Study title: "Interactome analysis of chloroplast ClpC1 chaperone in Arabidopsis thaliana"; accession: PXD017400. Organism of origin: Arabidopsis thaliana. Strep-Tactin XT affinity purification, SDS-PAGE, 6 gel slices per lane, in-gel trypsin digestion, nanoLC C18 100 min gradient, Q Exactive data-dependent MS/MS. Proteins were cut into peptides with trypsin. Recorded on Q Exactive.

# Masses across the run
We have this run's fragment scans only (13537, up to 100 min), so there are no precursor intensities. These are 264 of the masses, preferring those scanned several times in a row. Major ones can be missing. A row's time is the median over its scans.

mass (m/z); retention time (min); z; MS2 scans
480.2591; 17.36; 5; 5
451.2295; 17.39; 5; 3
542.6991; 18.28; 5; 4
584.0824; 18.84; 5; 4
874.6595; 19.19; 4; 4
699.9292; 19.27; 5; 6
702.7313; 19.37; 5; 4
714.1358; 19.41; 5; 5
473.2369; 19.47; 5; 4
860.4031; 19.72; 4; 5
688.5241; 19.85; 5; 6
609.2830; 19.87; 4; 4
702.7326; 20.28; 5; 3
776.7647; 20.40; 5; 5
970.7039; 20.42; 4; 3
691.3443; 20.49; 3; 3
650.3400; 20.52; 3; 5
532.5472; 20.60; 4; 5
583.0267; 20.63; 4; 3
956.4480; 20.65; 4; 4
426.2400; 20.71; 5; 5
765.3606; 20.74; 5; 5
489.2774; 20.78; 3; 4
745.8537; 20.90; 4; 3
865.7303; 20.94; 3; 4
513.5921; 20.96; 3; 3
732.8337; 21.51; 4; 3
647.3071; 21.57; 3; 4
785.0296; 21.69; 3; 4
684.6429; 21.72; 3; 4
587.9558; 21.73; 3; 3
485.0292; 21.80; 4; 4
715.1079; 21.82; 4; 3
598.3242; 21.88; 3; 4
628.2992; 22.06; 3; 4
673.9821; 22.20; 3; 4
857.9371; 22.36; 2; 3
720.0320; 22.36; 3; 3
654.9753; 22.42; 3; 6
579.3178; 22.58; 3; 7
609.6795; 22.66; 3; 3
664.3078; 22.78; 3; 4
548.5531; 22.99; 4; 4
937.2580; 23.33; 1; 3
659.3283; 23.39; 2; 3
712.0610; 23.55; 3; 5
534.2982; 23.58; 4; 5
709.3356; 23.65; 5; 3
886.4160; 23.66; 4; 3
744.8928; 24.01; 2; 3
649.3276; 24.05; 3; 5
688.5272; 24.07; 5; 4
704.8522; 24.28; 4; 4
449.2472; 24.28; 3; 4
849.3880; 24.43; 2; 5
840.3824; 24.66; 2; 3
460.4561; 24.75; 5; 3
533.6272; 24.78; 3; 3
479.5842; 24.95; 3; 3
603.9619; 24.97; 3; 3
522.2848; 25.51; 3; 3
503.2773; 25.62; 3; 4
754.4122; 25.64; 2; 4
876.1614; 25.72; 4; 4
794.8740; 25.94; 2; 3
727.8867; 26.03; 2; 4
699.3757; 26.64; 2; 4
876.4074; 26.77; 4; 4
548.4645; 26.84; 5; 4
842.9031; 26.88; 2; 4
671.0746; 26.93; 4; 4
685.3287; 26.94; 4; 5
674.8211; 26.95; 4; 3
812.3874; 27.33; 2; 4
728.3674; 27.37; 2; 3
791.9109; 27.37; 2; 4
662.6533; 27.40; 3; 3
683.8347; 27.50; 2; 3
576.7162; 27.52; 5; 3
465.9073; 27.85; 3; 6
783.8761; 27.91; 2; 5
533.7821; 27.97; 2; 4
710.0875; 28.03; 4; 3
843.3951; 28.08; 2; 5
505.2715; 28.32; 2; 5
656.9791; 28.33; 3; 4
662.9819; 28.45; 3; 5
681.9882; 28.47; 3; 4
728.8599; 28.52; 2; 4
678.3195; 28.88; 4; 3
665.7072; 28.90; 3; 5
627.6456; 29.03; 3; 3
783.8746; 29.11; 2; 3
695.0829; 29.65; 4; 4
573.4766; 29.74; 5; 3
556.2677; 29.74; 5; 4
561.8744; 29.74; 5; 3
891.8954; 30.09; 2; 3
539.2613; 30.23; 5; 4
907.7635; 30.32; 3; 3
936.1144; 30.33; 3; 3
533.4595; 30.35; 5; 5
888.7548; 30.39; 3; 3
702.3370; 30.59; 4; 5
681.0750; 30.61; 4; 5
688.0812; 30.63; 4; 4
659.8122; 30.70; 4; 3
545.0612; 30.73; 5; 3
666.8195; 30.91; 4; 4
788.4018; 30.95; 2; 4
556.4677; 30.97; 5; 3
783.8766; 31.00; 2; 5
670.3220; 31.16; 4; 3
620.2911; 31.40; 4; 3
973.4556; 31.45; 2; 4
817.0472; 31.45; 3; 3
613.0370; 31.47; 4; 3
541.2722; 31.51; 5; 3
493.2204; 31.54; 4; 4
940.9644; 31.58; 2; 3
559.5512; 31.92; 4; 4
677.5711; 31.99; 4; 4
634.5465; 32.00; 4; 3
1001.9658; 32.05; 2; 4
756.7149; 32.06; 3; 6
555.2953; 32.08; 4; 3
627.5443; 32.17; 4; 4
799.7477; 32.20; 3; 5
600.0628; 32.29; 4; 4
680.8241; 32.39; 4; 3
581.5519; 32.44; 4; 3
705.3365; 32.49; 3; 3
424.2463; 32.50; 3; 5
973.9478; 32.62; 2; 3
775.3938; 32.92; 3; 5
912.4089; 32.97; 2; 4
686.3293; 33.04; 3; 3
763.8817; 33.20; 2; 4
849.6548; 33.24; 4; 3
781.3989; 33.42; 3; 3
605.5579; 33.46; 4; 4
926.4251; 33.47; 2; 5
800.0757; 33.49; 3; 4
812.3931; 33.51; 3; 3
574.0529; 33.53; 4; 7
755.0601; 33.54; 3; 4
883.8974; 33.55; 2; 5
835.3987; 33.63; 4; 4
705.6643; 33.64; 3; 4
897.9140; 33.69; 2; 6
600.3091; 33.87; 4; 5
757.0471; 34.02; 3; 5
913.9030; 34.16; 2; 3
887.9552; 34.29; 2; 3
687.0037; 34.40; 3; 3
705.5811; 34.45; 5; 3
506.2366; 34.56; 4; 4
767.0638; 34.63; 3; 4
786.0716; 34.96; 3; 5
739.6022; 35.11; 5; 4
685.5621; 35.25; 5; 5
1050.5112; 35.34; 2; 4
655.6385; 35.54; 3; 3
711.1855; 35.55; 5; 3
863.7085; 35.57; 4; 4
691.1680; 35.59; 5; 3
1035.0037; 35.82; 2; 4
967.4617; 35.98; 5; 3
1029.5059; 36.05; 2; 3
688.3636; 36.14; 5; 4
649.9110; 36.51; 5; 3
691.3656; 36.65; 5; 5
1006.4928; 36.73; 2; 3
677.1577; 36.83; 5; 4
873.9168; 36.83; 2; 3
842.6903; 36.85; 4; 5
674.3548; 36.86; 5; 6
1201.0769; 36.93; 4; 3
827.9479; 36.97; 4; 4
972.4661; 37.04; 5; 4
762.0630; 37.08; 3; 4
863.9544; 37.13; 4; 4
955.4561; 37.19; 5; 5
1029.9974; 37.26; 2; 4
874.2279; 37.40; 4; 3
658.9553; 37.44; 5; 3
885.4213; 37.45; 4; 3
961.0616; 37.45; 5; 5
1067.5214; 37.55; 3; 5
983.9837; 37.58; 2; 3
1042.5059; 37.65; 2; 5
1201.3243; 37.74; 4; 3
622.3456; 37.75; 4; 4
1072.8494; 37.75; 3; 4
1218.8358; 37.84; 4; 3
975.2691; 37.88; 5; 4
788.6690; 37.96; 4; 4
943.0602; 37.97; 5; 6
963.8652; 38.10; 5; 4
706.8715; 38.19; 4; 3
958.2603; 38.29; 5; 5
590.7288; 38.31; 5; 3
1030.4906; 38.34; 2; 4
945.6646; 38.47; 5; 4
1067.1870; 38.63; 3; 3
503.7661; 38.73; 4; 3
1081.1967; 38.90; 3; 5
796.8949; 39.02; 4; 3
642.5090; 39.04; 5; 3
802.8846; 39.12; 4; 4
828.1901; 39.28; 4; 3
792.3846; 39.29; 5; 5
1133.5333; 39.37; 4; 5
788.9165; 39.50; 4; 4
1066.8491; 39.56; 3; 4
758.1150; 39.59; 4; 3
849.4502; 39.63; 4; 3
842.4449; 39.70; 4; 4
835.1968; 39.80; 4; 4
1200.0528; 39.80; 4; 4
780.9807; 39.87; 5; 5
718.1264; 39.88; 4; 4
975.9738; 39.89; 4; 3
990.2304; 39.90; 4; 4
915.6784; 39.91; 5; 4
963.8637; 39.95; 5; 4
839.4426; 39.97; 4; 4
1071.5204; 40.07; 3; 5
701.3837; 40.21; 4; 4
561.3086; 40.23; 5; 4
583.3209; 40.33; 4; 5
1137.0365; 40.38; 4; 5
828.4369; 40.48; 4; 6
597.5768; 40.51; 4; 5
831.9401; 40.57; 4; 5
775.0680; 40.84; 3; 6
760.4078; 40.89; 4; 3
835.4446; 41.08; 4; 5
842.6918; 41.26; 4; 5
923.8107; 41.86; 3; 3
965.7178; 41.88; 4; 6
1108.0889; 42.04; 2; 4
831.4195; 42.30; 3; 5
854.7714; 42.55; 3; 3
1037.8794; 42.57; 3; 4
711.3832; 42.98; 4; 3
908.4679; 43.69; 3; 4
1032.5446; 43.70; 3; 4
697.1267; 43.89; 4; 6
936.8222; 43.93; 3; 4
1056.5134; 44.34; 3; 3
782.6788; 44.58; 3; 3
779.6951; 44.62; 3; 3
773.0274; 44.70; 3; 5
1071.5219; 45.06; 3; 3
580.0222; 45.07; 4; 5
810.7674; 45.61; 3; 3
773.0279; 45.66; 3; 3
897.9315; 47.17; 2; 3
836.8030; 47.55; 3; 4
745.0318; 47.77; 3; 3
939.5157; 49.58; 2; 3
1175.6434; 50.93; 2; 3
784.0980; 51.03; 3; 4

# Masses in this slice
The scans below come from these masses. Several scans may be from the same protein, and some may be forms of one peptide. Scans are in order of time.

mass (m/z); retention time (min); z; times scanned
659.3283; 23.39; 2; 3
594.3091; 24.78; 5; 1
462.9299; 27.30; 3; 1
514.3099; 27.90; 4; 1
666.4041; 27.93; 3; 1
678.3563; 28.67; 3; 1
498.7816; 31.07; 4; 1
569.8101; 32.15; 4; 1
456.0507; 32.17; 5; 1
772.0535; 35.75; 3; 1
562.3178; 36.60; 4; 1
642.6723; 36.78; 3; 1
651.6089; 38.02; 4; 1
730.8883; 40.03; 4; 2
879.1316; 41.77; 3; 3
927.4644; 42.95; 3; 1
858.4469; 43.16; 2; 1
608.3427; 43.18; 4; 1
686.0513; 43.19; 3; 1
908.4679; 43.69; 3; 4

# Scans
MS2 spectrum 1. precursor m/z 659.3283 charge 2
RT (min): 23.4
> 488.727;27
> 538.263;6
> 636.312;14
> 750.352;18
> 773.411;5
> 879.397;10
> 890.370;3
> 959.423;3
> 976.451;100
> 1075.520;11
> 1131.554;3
Likeliest peptide: EIVPENPNSYR
Confidence: firm, 99%
From: Large ribosomal subunit protein bL27c (RPL27, Q9FLN4)
Assignments: 636.312 -> y5, 750.352 -> y6, 879.397 -> y7, 976.451 -> y8, 488.727 -> y8++, 1075.520 -> y9, 538.263 -> y9++, 959.423 -> y8-NH3

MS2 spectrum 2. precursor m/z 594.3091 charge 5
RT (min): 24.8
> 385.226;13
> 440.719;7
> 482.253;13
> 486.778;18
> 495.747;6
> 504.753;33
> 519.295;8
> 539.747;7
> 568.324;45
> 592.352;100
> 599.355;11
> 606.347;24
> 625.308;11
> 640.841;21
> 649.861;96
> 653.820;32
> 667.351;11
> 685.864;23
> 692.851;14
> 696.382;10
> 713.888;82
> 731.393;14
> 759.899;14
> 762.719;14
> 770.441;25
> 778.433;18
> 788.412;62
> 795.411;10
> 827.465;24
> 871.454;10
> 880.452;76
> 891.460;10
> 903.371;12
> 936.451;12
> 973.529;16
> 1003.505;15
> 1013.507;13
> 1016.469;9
Likeliest peptide: SLPNATVM(+15.99)IHQPSGGYSGQAKDITIHTK
Confidence: good, 90%
From: ATP-dependent Clp protease proteolytic subunit 2, mitochondrial (CLPP2, Q9FN42)
Assignments: 385.226 -> y3, 599.355 -> y5, 827.465 -> y7, 606.347 -> y11++, 649.861 -> y12++, 731.393 -> y13++, 759.899 -> y14++, 788.412 -> y15++, 880.452 -> y17++, 795.411 -> y22+++, 871.454 -> y17-H2O++

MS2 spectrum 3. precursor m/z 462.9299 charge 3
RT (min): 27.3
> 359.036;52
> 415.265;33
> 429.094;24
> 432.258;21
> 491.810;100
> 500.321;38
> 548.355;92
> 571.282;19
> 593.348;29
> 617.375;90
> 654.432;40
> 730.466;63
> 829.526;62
Likeliest peptide: SNDAGIVLGKLSGR
Confidence: good, 90%
From: 2-isopropylmalate synthase 1, chloroplastic (IPMS1, Q9LPR4) (or a close relative)
Assignments: 432.258 -> y4, 617.375 -> y6, 730.466 -> y7, 829.526 -> y8, 415.265 -> y8++, 500.321 -> y10++, 593.348 -> y12++, 491.810 -> y10-NH3++

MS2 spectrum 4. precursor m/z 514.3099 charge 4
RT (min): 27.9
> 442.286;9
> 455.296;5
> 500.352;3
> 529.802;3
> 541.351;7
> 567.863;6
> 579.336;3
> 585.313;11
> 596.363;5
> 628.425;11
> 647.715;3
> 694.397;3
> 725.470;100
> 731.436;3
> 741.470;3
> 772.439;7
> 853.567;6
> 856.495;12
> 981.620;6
Likeliest peptide: LGVKIYGDQVAK(+57.02)PGAIIVR
Confidence: speculative, 15%
Close rivals: LGVK(+57.02)IYGDQVAKPGAIIVR - speculative, 10%; (+57.02)-LGVKIYGDQVAKPGAIIVR - speculative, 5%
Localization is not certain.
From: Large ribosomal subunit protein bL27c (RPL27, Q9FLN4), if the peptide is right
Assignments under the best match: 500.352 -> y4, 628.425 -> y6, 725.470 -> y7, 981.620 -> y9, 772.439 -> y14++, 647.715 -> y18+++, 731.436 -> b7, 596.363 -> y11-NH3++

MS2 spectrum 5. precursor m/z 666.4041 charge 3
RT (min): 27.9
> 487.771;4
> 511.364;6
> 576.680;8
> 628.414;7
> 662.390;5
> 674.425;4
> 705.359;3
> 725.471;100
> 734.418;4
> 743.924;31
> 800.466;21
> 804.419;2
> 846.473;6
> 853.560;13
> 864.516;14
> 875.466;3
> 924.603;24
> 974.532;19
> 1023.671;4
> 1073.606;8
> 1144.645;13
Likeliest peptide: LGVKIYGDQVAKPGAIIVR
Confidence: firm, 99%
From: Large ribosomal subunit protein bL27c (RPL27, Q9FLN4)
Assignments: 628.414 -> y6, 725.471 -> y7, 853.560 -> y8, 924.603 -> y9, 1023.671 -> y10, 662.390 -> y13++, 743.924 -> y14++, 800.466 -> y15++, 864.516 -> y16++, 576.680 -> y16+++, 511.364 -> b5, 674.425 -> b6, 846.473 -> b8, 974.532 -> b9, 487.771 -> b9++, 1073.606 -> b10, 1144.645 -> b11

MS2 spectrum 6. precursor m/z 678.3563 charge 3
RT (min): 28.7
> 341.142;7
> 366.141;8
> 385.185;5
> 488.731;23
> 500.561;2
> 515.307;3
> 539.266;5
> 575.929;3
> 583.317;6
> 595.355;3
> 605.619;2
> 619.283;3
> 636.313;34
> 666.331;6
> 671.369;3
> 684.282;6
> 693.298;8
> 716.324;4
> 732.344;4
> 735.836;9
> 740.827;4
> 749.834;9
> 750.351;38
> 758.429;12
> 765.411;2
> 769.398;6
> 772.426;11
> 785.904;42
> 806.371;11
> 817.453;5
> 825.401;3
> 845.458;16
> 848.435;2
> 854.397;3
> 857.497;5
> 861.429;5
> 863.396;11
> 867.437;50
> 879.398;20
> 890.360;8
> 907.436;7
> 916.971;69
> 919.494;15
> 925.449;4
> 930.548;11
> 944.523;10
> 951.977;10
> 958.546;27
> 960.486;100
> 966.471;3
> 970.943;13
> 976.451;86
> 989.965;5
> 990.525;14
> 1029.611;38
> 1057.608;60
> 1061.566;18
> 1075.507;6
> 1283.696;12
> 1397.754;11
Compared with scan 1, this peptide measures about 715.41 Da heavier. Recurring here: scan 1's y5, y6, y7, y8, y8++ and y9.
Likeliest peptide: ISVYPREIVPENPNSYR
Confidence: firm, 99%
From: Large ribosomal subunit protein bL27c (RPL27, Q9FLN4)
Assignments: 539.266 -> y4, 636.313 -> y5, 750.351 -> y6, 879.398 -> y7, 976.451 -> y8, 488.731 -> y8++, 1075.507 -> y9, 785.904 -> y13++, 867.437 -> y14++, 916.971 -> y15++, 960.486 -> y16++, 845.458 -> b7, 958.546 -> b8, 1057.608 -> b9, 1283.696 -> b11, 1397.754 -> b12, 848.435 -> b15++, 619.283 -> y5-NH3, 732.344 -> y6-H2O, 951.977 -> y16-NH3++, 930.548 -> a8, 1029.611 -> a9, 595.355 -> int. PREIV
Further peaks fit a co-eluting peptide: MYAAFTGQPLEK/2 at m/z 678.34, with 772.426 -> y7, 919.494 -> y8, 990.525 -> y9, 1061.566 -> y10

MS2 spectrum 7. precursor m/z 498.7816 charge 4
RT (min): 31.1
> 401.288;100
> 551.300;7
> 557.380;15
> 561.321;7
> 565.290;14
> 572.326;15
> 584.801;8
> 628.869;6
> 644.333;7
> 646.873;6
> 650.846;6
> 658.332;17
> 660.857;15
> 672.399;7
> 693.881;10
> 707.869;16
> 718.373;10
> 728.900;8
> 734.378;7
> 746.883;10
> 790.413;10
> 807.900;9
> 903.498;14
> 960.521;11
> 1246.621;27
Likeliest peptide: FVDDKKGFVLGNDGVLLR
Confidence: good, 90%
From: Photosystem II stability/assembly factor HCF136, chloroplastic (HCF136, O82660)
Assignments: 401.288 -> y3, 557.380 -> y5, 672.399 -> y6, 790.413 -> b7, 660.857 -> b12++, 718.373 -> b13++, 746.883 -> b14++

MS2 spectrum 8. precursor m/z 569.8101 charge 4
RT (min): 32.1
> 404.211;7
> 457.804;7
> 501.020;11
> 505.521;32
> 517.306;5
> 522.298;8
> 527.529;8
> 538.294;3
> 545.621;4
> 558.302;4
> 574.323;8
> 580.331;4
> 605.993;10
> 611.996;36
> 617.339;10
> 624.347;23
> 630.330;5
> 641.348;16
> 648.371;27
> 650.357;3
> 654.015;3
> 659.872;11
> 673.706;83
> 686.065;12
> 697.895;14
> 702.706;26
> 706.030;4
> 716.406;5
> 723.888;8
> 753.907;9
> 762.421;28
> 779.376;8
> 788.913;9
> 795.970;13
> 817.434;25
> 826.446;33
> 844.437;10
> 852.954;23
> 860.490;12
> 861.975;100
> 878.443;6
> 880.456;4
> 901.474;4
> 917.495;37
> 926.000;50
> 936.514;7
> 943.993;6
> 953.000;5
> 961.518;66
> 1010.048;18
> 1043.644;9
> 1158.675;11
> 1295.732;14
Likeliest peptide: VASPAQAQEVHDELRKWLAK
Confidence: firm, 99%
From: Triosephosphate isomerase, cytosolic (CTIMC, P48491)
Assignments: 517.306 -> y4, 457.804 -> y7++, 1043.644 -> y8, 1158.675 -> y9, 1295.732 -> y10, 648.371 -> y10++, 697.895 -> y11++, 762.421 -> y12++, 826.446 -> y13++, 861.975 -> y14++, 926.000 -> y15++, 961.518 -> y16++, 641.348 -> y16+++, 1010.048 -> y17++, 673.706 -> y17+++, 702.706 -> y18+++, 880.456 -> b16++, 753.907 -> y12-NH3++, 817.434 -> y13-H2O++, 852.954 -> y14-H2O++, 917.495 -> y15-NH3++, 953.000 -> y16-NH3++

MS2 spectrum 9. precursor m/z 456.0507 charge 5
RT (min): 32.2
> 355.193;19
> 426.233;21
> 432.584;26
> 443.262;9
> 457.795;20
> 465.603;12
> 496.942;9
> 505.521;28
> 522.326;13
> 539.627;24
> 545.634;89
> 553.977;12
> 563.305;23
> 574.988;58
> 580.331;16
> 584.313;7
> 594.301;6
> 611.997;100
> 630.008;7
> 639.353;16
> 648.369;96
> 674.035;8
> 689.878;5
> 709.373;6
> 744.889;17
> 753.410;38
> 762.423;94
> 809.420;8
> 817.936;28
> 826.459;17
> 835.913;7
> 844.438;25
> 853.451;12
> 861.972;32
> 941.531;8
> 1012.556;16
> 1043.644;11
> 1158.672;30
Same neutral mass as scan 8, at another charge and at about the same time. Recurring here: that scan's y7++, y8, y9, y10++, y12++, y13++ and y14++.
Likeliest peptide: VASPAQAQEVHDELRKWLAK
Confidence: firm, 99%
From: Triosephosphate isomerase, cytosolic (CTIMC, P48491)
Assignments: 457.795 -> y7++, 1043.644 -> y8, 522.326 -> y8++, 1158.672 -> y9, 648.369 -> y10++, 432.584 -> y10+++, 465.603 -> y11+++, 762.423 -> y12++, 826.459 -> y13++, 861.972 -> y14++, 574.988 -> y14+++, 355.193 -> b4, 426.233 -> b5, 639.353 -> y10-H2O++, 753.410 -> y12-H2O++, 817.936 -> y13-NH3++, 853.451 -> y14-NH3++

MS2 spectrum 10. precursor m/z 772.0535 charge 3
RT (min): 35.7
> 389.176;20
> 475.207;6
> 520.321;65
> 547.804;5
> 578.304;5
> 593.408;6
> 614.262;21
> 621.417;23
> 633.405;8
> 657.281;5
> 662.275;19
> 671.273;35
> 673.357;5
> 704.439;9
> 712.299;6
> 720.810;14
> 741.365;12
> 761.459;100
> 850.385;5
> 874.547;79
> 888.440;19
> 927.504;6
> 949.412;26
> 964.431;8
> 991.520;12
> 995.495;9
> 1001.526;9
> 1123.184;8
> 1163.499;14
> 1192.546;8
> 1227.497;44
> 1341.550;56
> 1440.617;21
Likeliest peptide: M(+15.99)TEVNRSDYDNVIGALPYLK
Confidence: good, 90%
From: Large ribosomal subunit protein bL35c (RPL35, Q8VZ55)
Assignments: 520.321 -> y4, 633.405 -> y5, 704.439 -> y6, 761.459 -> y7, 874.547 -> y8, 949.412 -> b8, 475.207 -> b8++, 1227.497 -> b10, 614.262 -> b10++, 1341.550 -> b11, 671.273 -> b11++, 1440.617 -> b12, 720.810 -> b12++, 1163.499 -> b10-CH4SO, 662.275 -> b11-H2O++, 712.299 -> b12-NH3++

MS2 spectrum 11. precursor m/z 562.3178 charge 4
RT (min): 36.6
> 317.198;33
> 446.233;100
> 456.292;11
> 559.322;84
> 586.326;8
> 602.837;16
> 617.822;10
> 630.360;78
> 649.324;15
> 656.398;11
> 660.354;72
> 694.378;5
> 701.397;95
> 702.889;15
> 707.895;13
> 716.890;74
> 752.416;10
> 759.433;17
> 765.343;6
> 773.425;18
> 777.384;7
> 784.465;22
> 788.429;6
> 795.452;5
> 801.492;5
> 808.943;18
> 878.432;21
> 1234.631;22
Likeliest peptide: VVKEVTGAKYEDLLAAIEAAR
Confidence: firm, 99%
From: Thioredoxin F2, chloroplastic (At5g16400, Q9XFH9)
Assignments: 317.198 -> y3, 446.233 -> y4, 559.322 -> y5, 630.360 -> y6, 701.397 -> y7, 586.326 -> y11++, 656.398 -> b6, 784.465 -> b8, 602.837 -> b11++, 660.354 -> b12++, 716.890 -> b13++, 773.425 -> b14++, 808.943 -> b15++, 707.895 -> b13-H2O++

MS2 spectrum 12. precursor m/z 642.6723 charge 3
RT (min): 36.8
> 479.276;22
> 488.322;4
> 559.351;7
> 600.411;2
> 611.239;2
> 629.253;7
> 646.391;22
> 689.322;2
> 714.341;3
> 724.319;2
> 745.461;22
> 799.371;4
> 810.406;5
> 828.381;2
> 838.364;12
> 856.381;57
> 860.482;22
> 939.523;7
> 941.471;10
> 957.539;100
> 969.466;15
Likeliest peptide: THTSSDLGGIPDVSALLSR
Confidence: firm, 99%
From: Chromatin structure-remodeling complex protein SYD (SYD, F4IHS2)
Assignments: 488.322 -> y4, 559.351 -> y5, 646.391 -> y6, 745.461 -> y7, 860.482 -> y8, 957.539 -> y9, 479.276 -> y9++, 629.253 -> b6, 799.371 -> b8, 856.381 -> b9, 969.466 -> b10, 939.523 -> y9-H2O, 611.239 -> b6-H2O, 724.319 -> b7-H2O, 838.364 -> b9-H2O, 941.471 -> a10

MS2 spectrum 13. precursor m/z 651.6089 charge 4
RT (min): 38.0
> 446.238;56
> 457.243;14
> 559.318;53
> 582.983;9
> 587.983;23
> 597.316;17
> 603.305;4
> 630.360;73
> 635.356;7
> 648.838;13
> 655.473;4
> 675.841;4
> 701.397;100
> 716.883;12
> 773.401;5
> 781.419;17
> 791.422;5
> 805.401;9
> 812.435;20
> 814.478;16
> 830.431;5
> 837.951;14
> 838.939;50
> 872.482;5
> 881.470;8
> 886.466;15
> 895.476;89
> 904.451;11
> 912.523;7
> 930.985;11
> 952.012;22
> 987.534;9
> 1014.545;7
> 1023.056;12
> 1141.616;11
Compared with scan 11, this peptide measures about 357.16 Da heavier. Shared peaks include scan 11's y4, y5, y6 and y7. Shifted by that mass, divided by the ion's charge: that scan's b8 to 1141.616 (b11 here), b11++ to 781.419 (b14++ here), b12++ to 838.939 (b15++ here), b13++ to 895.476 (b16++ here), b14++ to 952.012 (b17++ here).
Likeliest peptide: DNKVVKEVTGAKYEDLLAAIEAAR
Confidence: firm, 99%
From: Thioredoxin F2, chloroplastic (At5g16400, Q9XFH9)
Assignments: 446.238 -> y4, 559.318 -> y5, 630.360 -> y6, 701.397 -> y7, 814.478 -> y8, 457.243 -> b4, 912.523 -> b8, 1141.616 -> b11, 635.356 -> b12++, 716.883 -> b13++, 781.419 -> b14++, 838.939 -> b15++, 895.476 -> b16++, 597.316 -> b16+++, 952.012 -> b17++, 987.534 -> b18++, 1023.056 -> b19++, 837.951 -> y16-NH3++, 830.431 -> b15-NH3++, 886.466 -> b16-H2O++, 1014.545 -> b19-NH3++

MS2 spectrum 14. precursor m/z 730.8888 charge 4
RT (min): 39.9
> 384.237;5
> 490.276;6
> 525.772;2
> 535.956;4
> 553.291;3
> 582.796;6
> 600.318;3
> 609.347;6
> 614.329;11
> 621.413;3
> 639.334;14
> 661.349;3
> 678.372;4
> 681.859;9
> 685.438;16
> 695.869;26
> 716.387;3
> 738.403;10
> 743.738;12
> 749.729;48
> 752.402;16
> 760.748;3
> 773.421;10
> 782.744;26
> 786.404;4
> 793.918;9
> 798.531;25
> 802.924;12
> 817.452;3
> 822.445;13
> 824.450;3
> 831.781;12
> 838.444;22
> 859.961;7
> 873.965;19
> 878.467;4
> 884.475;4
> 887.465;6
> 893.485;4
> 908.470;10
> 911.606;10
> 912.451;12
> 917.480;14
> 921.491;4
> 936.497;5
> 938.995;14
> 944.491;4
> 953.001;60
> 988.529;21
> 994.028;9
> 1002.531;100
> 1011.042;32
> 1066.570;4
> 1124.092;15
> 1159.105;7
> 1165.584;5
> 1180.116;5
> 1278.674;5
Likeliest peptide: ERETLRNTLNYLTAASAVKDVFPSQP
Confidence: good, 90%
From: ATP-dependent protease La (LON) domain protein (LCP1, Q9FXH3)
Assignments: 917.480 -> y8, 614.329 -> b10++, 695.869 -> b11++, 752.402 -> b12++, 802.924 -> b13++, 838.444 -> b14++, 873.965 -> b15++, 953.001 -> b17++, 1002.531 -> b18++, 1066.570 -> b19++, 1124.092 -> b20++, 749.729 -> b20+++, 782.744 -> b21+++, 831.781 -> b22+++, 793.918 -> b13-H2O++, 908.470 -> b16-H2O++, 944.491 -> b17-NH3++, 994.028 -> b18-NH3++, 384.237 -> int. LRN

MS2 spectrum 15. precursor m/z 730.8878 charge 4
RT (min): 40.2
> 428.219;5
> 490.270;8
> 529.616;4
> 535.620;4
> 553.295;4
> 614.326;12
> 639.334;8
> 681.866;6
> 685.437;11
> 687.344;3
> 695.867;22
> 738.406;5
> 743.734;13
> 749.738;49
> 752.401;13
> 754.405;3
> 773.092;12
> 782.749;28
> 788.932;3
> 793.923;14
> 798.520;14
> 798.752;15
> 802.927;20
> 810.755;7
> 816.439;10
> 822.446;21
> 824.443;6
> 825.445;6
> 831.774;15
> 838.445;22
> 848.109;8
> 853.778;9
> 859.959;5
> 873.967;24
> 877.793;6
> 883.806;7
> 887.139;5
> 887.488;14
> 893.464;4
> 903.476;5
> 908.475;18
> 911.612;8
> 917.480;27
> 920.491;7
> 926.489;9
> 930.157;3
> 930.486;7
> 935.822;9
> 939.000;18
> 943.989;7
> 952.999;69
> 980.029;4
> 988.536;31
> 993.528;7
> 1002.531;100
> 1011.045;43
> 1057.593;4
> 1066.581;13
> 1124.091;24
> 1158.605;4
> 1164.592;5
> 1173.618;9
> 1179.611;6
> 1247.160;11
The same precursor as scan 14 and at about the same time. The peaks in common include scan 14's b17++, b18++, b19++, b20++, b20+++, b21+++, b22+++ and y8.
Likeliest peptide: ERETLRNTLNYLTAASAVKDVFPSQP
Confidence: firm, 99%
From: ATP-dependent protease La (LON) domain protein (LCP1, Q9FXH3)
Assignments: 428.219 -> y4, 917.480 -> y8, 614.326 -> b10++, 695.867 -> b11++, 752.401 -> b12++, 802.927 -> b13++, 535.620 -> b13+++, 838.445 -> b14++, 873.967 -> b15++, 952.999 -> b17++, 1002.531 -> b18++, 1066.581 -> b19++, 1124.091 -> b20++, 749.738 -> b20+++, 1173.618 -> b21++, 782.749 -> b21+++, 1247.160 -> b22++, 831.774 -> b22+++, 935.822 -> b25+++, 687.344 -> b11-NH3++, 793.923 -> b13-H2O++, 908.475 -> b16-H2O++, 943.989 -> b17-H2O++, 993.528 -> b18-H2O++, 490.270 -> int. KDVF

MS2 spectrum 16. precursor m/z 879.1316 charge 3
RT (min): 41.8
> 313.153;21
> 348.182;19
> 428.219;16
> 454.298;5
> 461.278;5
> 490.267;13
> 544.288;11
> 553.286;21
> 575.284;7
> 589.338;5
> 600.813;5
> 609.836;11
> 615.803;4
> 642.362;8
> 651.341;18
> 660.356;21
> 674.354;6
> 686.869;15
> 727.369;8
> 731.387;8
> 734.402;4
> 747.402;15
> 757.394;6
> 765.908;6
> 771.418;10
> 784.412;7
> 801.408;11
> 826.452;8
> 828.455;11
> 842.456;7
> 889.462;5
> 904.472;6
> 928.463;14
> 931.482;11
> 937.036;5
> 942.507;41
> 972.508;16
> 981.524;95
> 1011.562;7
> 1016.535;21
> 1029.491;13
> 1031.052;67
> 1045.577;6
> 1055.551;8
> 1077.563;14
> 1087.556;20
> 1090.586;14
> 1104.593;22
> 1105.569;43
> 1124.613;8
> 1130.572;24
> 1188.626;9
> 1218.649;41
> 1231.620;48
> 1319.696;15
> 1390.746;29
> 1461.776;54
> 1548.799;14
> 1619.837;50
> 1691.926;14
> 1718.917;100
Relative to scan 15, this peptide measures about 285.15 Da lighter. The peaks in common include that scan's y4. Moved by the same mass, divided by the ion's charge: that scan's b11++ to 553.286 (b9++ here), b12++ to 609.836 (b10++ here), b13++ to 660.356 (b11++ here), b15++ to 731.387 (b13++ here), b20++ to 981.524 (b18++ here).
Likeliest peptide: ETLRNTLNYLTAASAVKDVFPSQP
Confidence: firm, 99%
From: ATP-dependent protease La (LON) domain protein (LCP1, Q9FXH3)
Assignments: 428.219 -> y4, 575.284 -> y5, 674.354 -> y6, 1016.535 -> y9, 544.288 -> y10++, 765.908 -> y15++, 904.472 -> y17++, 828.455 -> b7, 942.507 -> b8, 1105.569 -> b9, 553.286 -> b9++, 1218.649 -> b10, 609.836 -> b10++, 1319.696 -> b11, 660.356 -> b11++, 1390.746 -> b12, 1461.776 -> b13, 731.387 -> b13++, 1548.799 -> b14, 1619.837 -> b15, 1718.917 -> b16, 981.524 -> b18++, 1031.052 -> b19++, 1104.593 -> b20++, 313.153 -> y3-H2O, 757.394 -> y15-NH3++, 1087.556 -> b9-H2O, 600.813 -> b10-H2O++, 651.341 -> b11-H2O++, 686.869 -> b12-H2O++, 801.408 -> b15-H2O++, 972.508 -> b18-H2O++, 490.267 -> int. KDVF

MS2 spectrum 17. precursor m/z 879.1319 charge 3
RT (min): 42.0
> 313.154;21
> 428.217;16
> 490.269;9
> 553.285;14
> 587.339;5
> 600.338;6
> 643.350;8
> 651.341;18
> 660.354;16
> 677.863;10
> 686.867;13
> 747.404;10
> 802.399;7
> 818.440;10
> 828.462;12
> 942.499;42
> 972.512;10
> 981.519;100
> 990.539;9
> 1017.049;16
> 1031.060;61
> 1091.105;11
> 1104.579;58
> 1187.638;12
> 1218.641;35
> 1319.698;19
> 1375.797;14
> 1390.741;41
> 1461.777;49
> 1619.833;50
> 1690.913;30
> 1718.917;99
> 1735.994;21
The same precursor as scan 16 and at about the same time. The peaks in common include that scan's b12, b13, b15, b16, b18++, b19++, b20++ and y4.
Likeliest peptide: ETLRNTLNYLTAASAVKDVFPSQP
Confidence: firm, 99%
From: ATP-dependent protease La (LON) domain protein (LCP1, Q9FXH3)
Assignments: 428.217 -> y4, 828.462 -> b7, 942.499 -> b8, 553.285 -> b9++, 1218.641 -> b10, 1319.698 -> b11, 660.354 -> b11++, 1390.741 -> b12, 1461.777 -> b13, 1619.833 -> b15, 1718.917 -> b16, 981.519 -> b18++, 1031.060 -> b19++, 1104.579 -> b20++, 313.154 -> y3-H2O, 651.341 -> b11-H2O++, 686.867 -> b12-H2O++, 972.512 -> b18-H2O++, 1187.638 -> b22-H2O++, 1690.913 -> a16, 490.269 -> int. KDVF

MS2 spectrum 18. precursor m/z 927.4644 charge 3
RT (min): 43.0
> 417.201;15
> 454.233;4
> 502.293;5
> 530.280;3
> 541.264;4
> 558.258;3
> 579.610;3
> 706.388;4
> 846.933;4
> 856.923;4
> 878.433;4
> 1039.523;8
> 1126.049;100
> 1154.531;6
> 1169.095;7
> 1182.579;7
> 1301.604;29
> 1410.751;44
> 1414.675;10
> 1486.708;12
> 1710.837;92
Likeliest peptide: LSTDIPLNESPQALFDEYLEDKSR
Confidence: good, 90%
From: Uncharacterized protein At5g39530 (MUL8.23, Q8GWM5)
Assignments: 1039.523 -> y8, 1154.531 -> y9, 1301.604 -> y10, 1414.675 -> y11, 1710.837 -> y14, 1126.049 -> y19++, 1182.579 -> y20++, 417.201 -> b4, 530.280 -> b5, 454.233 -> int. PLNE, 541.264 -> int. PLNES

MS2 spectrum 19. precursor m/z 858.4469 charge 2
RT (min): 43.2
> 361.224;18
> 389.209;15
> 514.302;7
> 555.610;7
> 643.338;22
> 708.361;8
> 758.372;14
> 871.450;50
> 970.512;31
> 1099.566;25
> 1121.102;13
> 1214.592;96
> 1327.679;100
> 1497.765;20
Likeliest peptide: AFGIIDEVIDERPLE
Confidence: firm, 99%
From: ATP-dependent Clp protease proteolytic subunit 2, mitochondrial (CLPP2, Q9FN42)
Assignments: 514.302 -> y4, 643.338 -> y5, 758.372 -> y6, 871.450 -> y7, 970.512 -> y8, 1099.566 -> y9, 1214.592 -> y10, 1327.679 -> y11, 1497.765 -> y13

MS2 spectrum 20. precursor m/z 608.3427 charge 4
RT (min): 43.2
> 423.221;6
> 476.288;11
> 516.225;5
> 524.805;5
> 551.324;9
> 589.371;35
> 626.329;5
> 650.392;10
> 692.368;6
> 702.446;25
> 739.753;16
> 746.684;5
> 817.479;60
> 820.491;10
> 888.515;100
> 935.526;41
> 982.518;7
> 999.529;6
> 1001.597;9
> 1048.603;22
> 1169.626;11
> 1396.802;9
Likeliest peptide: NVGIGKDHTIFSLIDGLVKFEK
Confidence: good, 90%
From: Large ribosomal subunit protein bL27c (RPL27, Q9FLN4)
Assignments: 423.221 -> y3, 551.324 -> y4, 650.392 -> y5, 820.491 -> y7, 935.526 -> y8, 1048.603 -> y9, 524.805 -> y9++, 739.753 -> y20+++, 626.329 -> b12-H2O++

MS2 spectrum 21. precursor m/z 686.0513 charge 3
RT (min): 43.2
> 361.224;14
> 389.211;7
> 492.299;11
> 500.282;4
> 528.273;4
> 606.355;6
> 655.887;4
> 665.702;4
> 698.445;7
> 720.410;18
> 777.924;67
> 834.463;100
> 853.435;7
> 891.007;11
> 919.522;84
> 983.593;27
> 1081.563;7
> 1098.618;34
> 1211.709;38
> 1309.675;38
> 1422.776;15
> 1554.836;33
Against scan 19, this peptide measures about 340.25 Da heavier. Shifted by that mass: that scan's y5 to 983.593 (y8 here), y6 to 1098.618 (y9 here), y7 to 1211.709 (y10 here), y10 to 1554.836 (y13 here).
Likeliest peptide: AFGIIDEVIDERPLELVK
Confidence: firm, 99%
From: ATP-dependent Clp protease proteolytic subunit 2, mitochondrial (CLPP2, Q9FN42)
Assignments: 698.445 -> y6, 983.593 -> y8, 492.299 -> y8++, 1098.618 -> y9, 1211.709 -> y10, 606.355 -> y10++, 655.887 -> y11++, 720.410 -> y12++, 1554.836 -> y13, 777.924 -> y13++, 834.463 -> y14++, 891.007 -> y15++, 919.522 -> y16++, 1422.776 -> y12-NH3

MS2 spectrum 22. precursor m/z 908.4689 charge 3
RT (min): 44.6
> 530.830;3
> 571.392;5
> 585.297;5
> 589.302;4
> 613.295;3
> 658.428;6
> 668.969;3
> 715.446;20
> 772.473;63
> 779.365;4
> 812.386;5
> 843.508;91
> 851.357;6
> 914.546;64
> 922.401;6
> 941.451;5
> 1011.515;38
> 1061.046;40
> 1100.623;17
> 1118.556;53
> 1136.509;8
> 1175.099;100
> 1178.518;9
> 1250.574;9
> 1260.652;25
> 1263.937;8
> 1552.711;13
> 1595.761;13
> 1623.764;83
Likeliest peptide: GFGILDVGYRSEEEAWAAGGSGILLR
Confidence: good, 90%
From: Photosystem II stability/assembly factor HCF136, chloroplastic (HCF136, O82660)
Assignments: 571.392 -> y5, 658.428 -> y6, 715.446 -> y7, 772.473 -> y8, 843.508 -> y9, 914.546 -> y10, 1100.623 -> y11, 1011.515 -> y19++, 1061.046 -> y20++, 1118.556 -> y21++, 1175.099 -> y22++, 1552.711 -> b14, 1623.764 -> b15, 812.386 -> b15++, 585.297 -> b6-H2O

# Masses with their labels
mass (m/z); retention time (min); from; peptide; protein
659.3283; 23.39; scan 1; EIVPENPNSYR; RPL27
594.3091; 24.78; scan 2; SLPNATVM(+15.99)IHQPSGGYSGQAKDITIHTK; CLPP2
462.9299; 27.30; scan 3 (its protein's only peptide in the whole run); SNDAGIVLGKLSGR; IPMS1 (or a close relative) (rests on one peptide)
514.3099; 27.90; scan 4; LGVKIYGDQVAK(+57.02)PGAIIVR (only a guess); RPL27, if the peptide is right
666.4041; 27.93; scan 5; LGVKIYGDQVAKPGAIIVR; RPL27
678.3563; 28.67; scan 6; ISVYPREIVPENPNSYR; RPL27
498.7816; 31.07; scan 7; FVDDKKGFVLGNDGVLLR; HCF136
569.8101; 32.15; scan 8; VASPAQAQEVHDELRKWLAK; CTIMC
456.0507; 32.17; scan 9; VASPAQAQEVHDELRKWLAK; CTIMC
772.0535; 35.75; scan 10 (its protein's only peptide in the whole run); M(+15.99)TEVNRSDYDNVIGALPYLK; RPL35 (rests on one peptide)
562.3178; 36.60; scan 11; VVKEVTGAKYEDLLAAIEAAR; At5g16400
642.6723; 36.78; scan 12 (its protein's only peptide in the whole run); THTSSDLGGIPDVSALLSR; SYD (rests on one peptide)
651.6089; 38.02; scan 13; DNKVVKEVTGAKYEDLLAAIEAAR; At5g16400
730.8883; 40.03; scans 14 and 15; ERETLRNTLNYLTAASAVKDVFPSQP; LCP1
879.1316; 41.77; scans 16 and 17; ETLRNTLNYLTAASAVKDVFPSQP; LCP1
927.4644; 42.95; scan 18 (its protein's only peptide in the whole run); LSTDIPLNESPQALFDEYLEDKSR; MUL8.23 (rests on one peptide)
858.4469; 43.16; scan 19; AFGIIDEVIDERPLE; CLPP2
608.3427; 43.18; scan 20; NVGIGKDHTIFSLIDGLVKFEK; RPL27
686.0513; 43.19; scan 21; AFGIIDEVIDERPLELVK; CLPP2
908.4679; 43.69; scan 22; GFGILDVGYRSEEEAWAAGGSGILLR; HCF136

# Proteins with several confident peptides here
- Scans 1, 5, 6 and 20: 4 peptides of Large ribosomal subunit protein bL27c (RPL27, Q9FLN4). These scans cover residues 78-96, 107-128 and 136-152 of its 198 residues. Scan 4 may belong here too.
- Scans 2, 19 and 21: 3 peptides of ATP-dependent Clp protease proteolytic subunit 2, mitochondrial (CLPP2, Q9FN42). These scans cover residues 143-170 and 211-228 of its 241 residues.
- Scans 7 and 22: 2 peptides of Photosystem II stability/assembly factor HCF136, chloroplastic (HCF136, O82660). These scans cover residues 332-357 and 383-400 of its 403 residues.
- Scans 11 and 13: 2 peptides of Thioredoxin F2, chloroplastic (At5g16400, Q9XFH9). These scans cover residues 160-183 of its 185 residues.
- Scans 14, 15, 16 and 17: 2 peptides of ATP-dependent protease La (LON) domain protein (LCP1, Q9FXH3). These scans cover residues 253-278 of its 278 residues.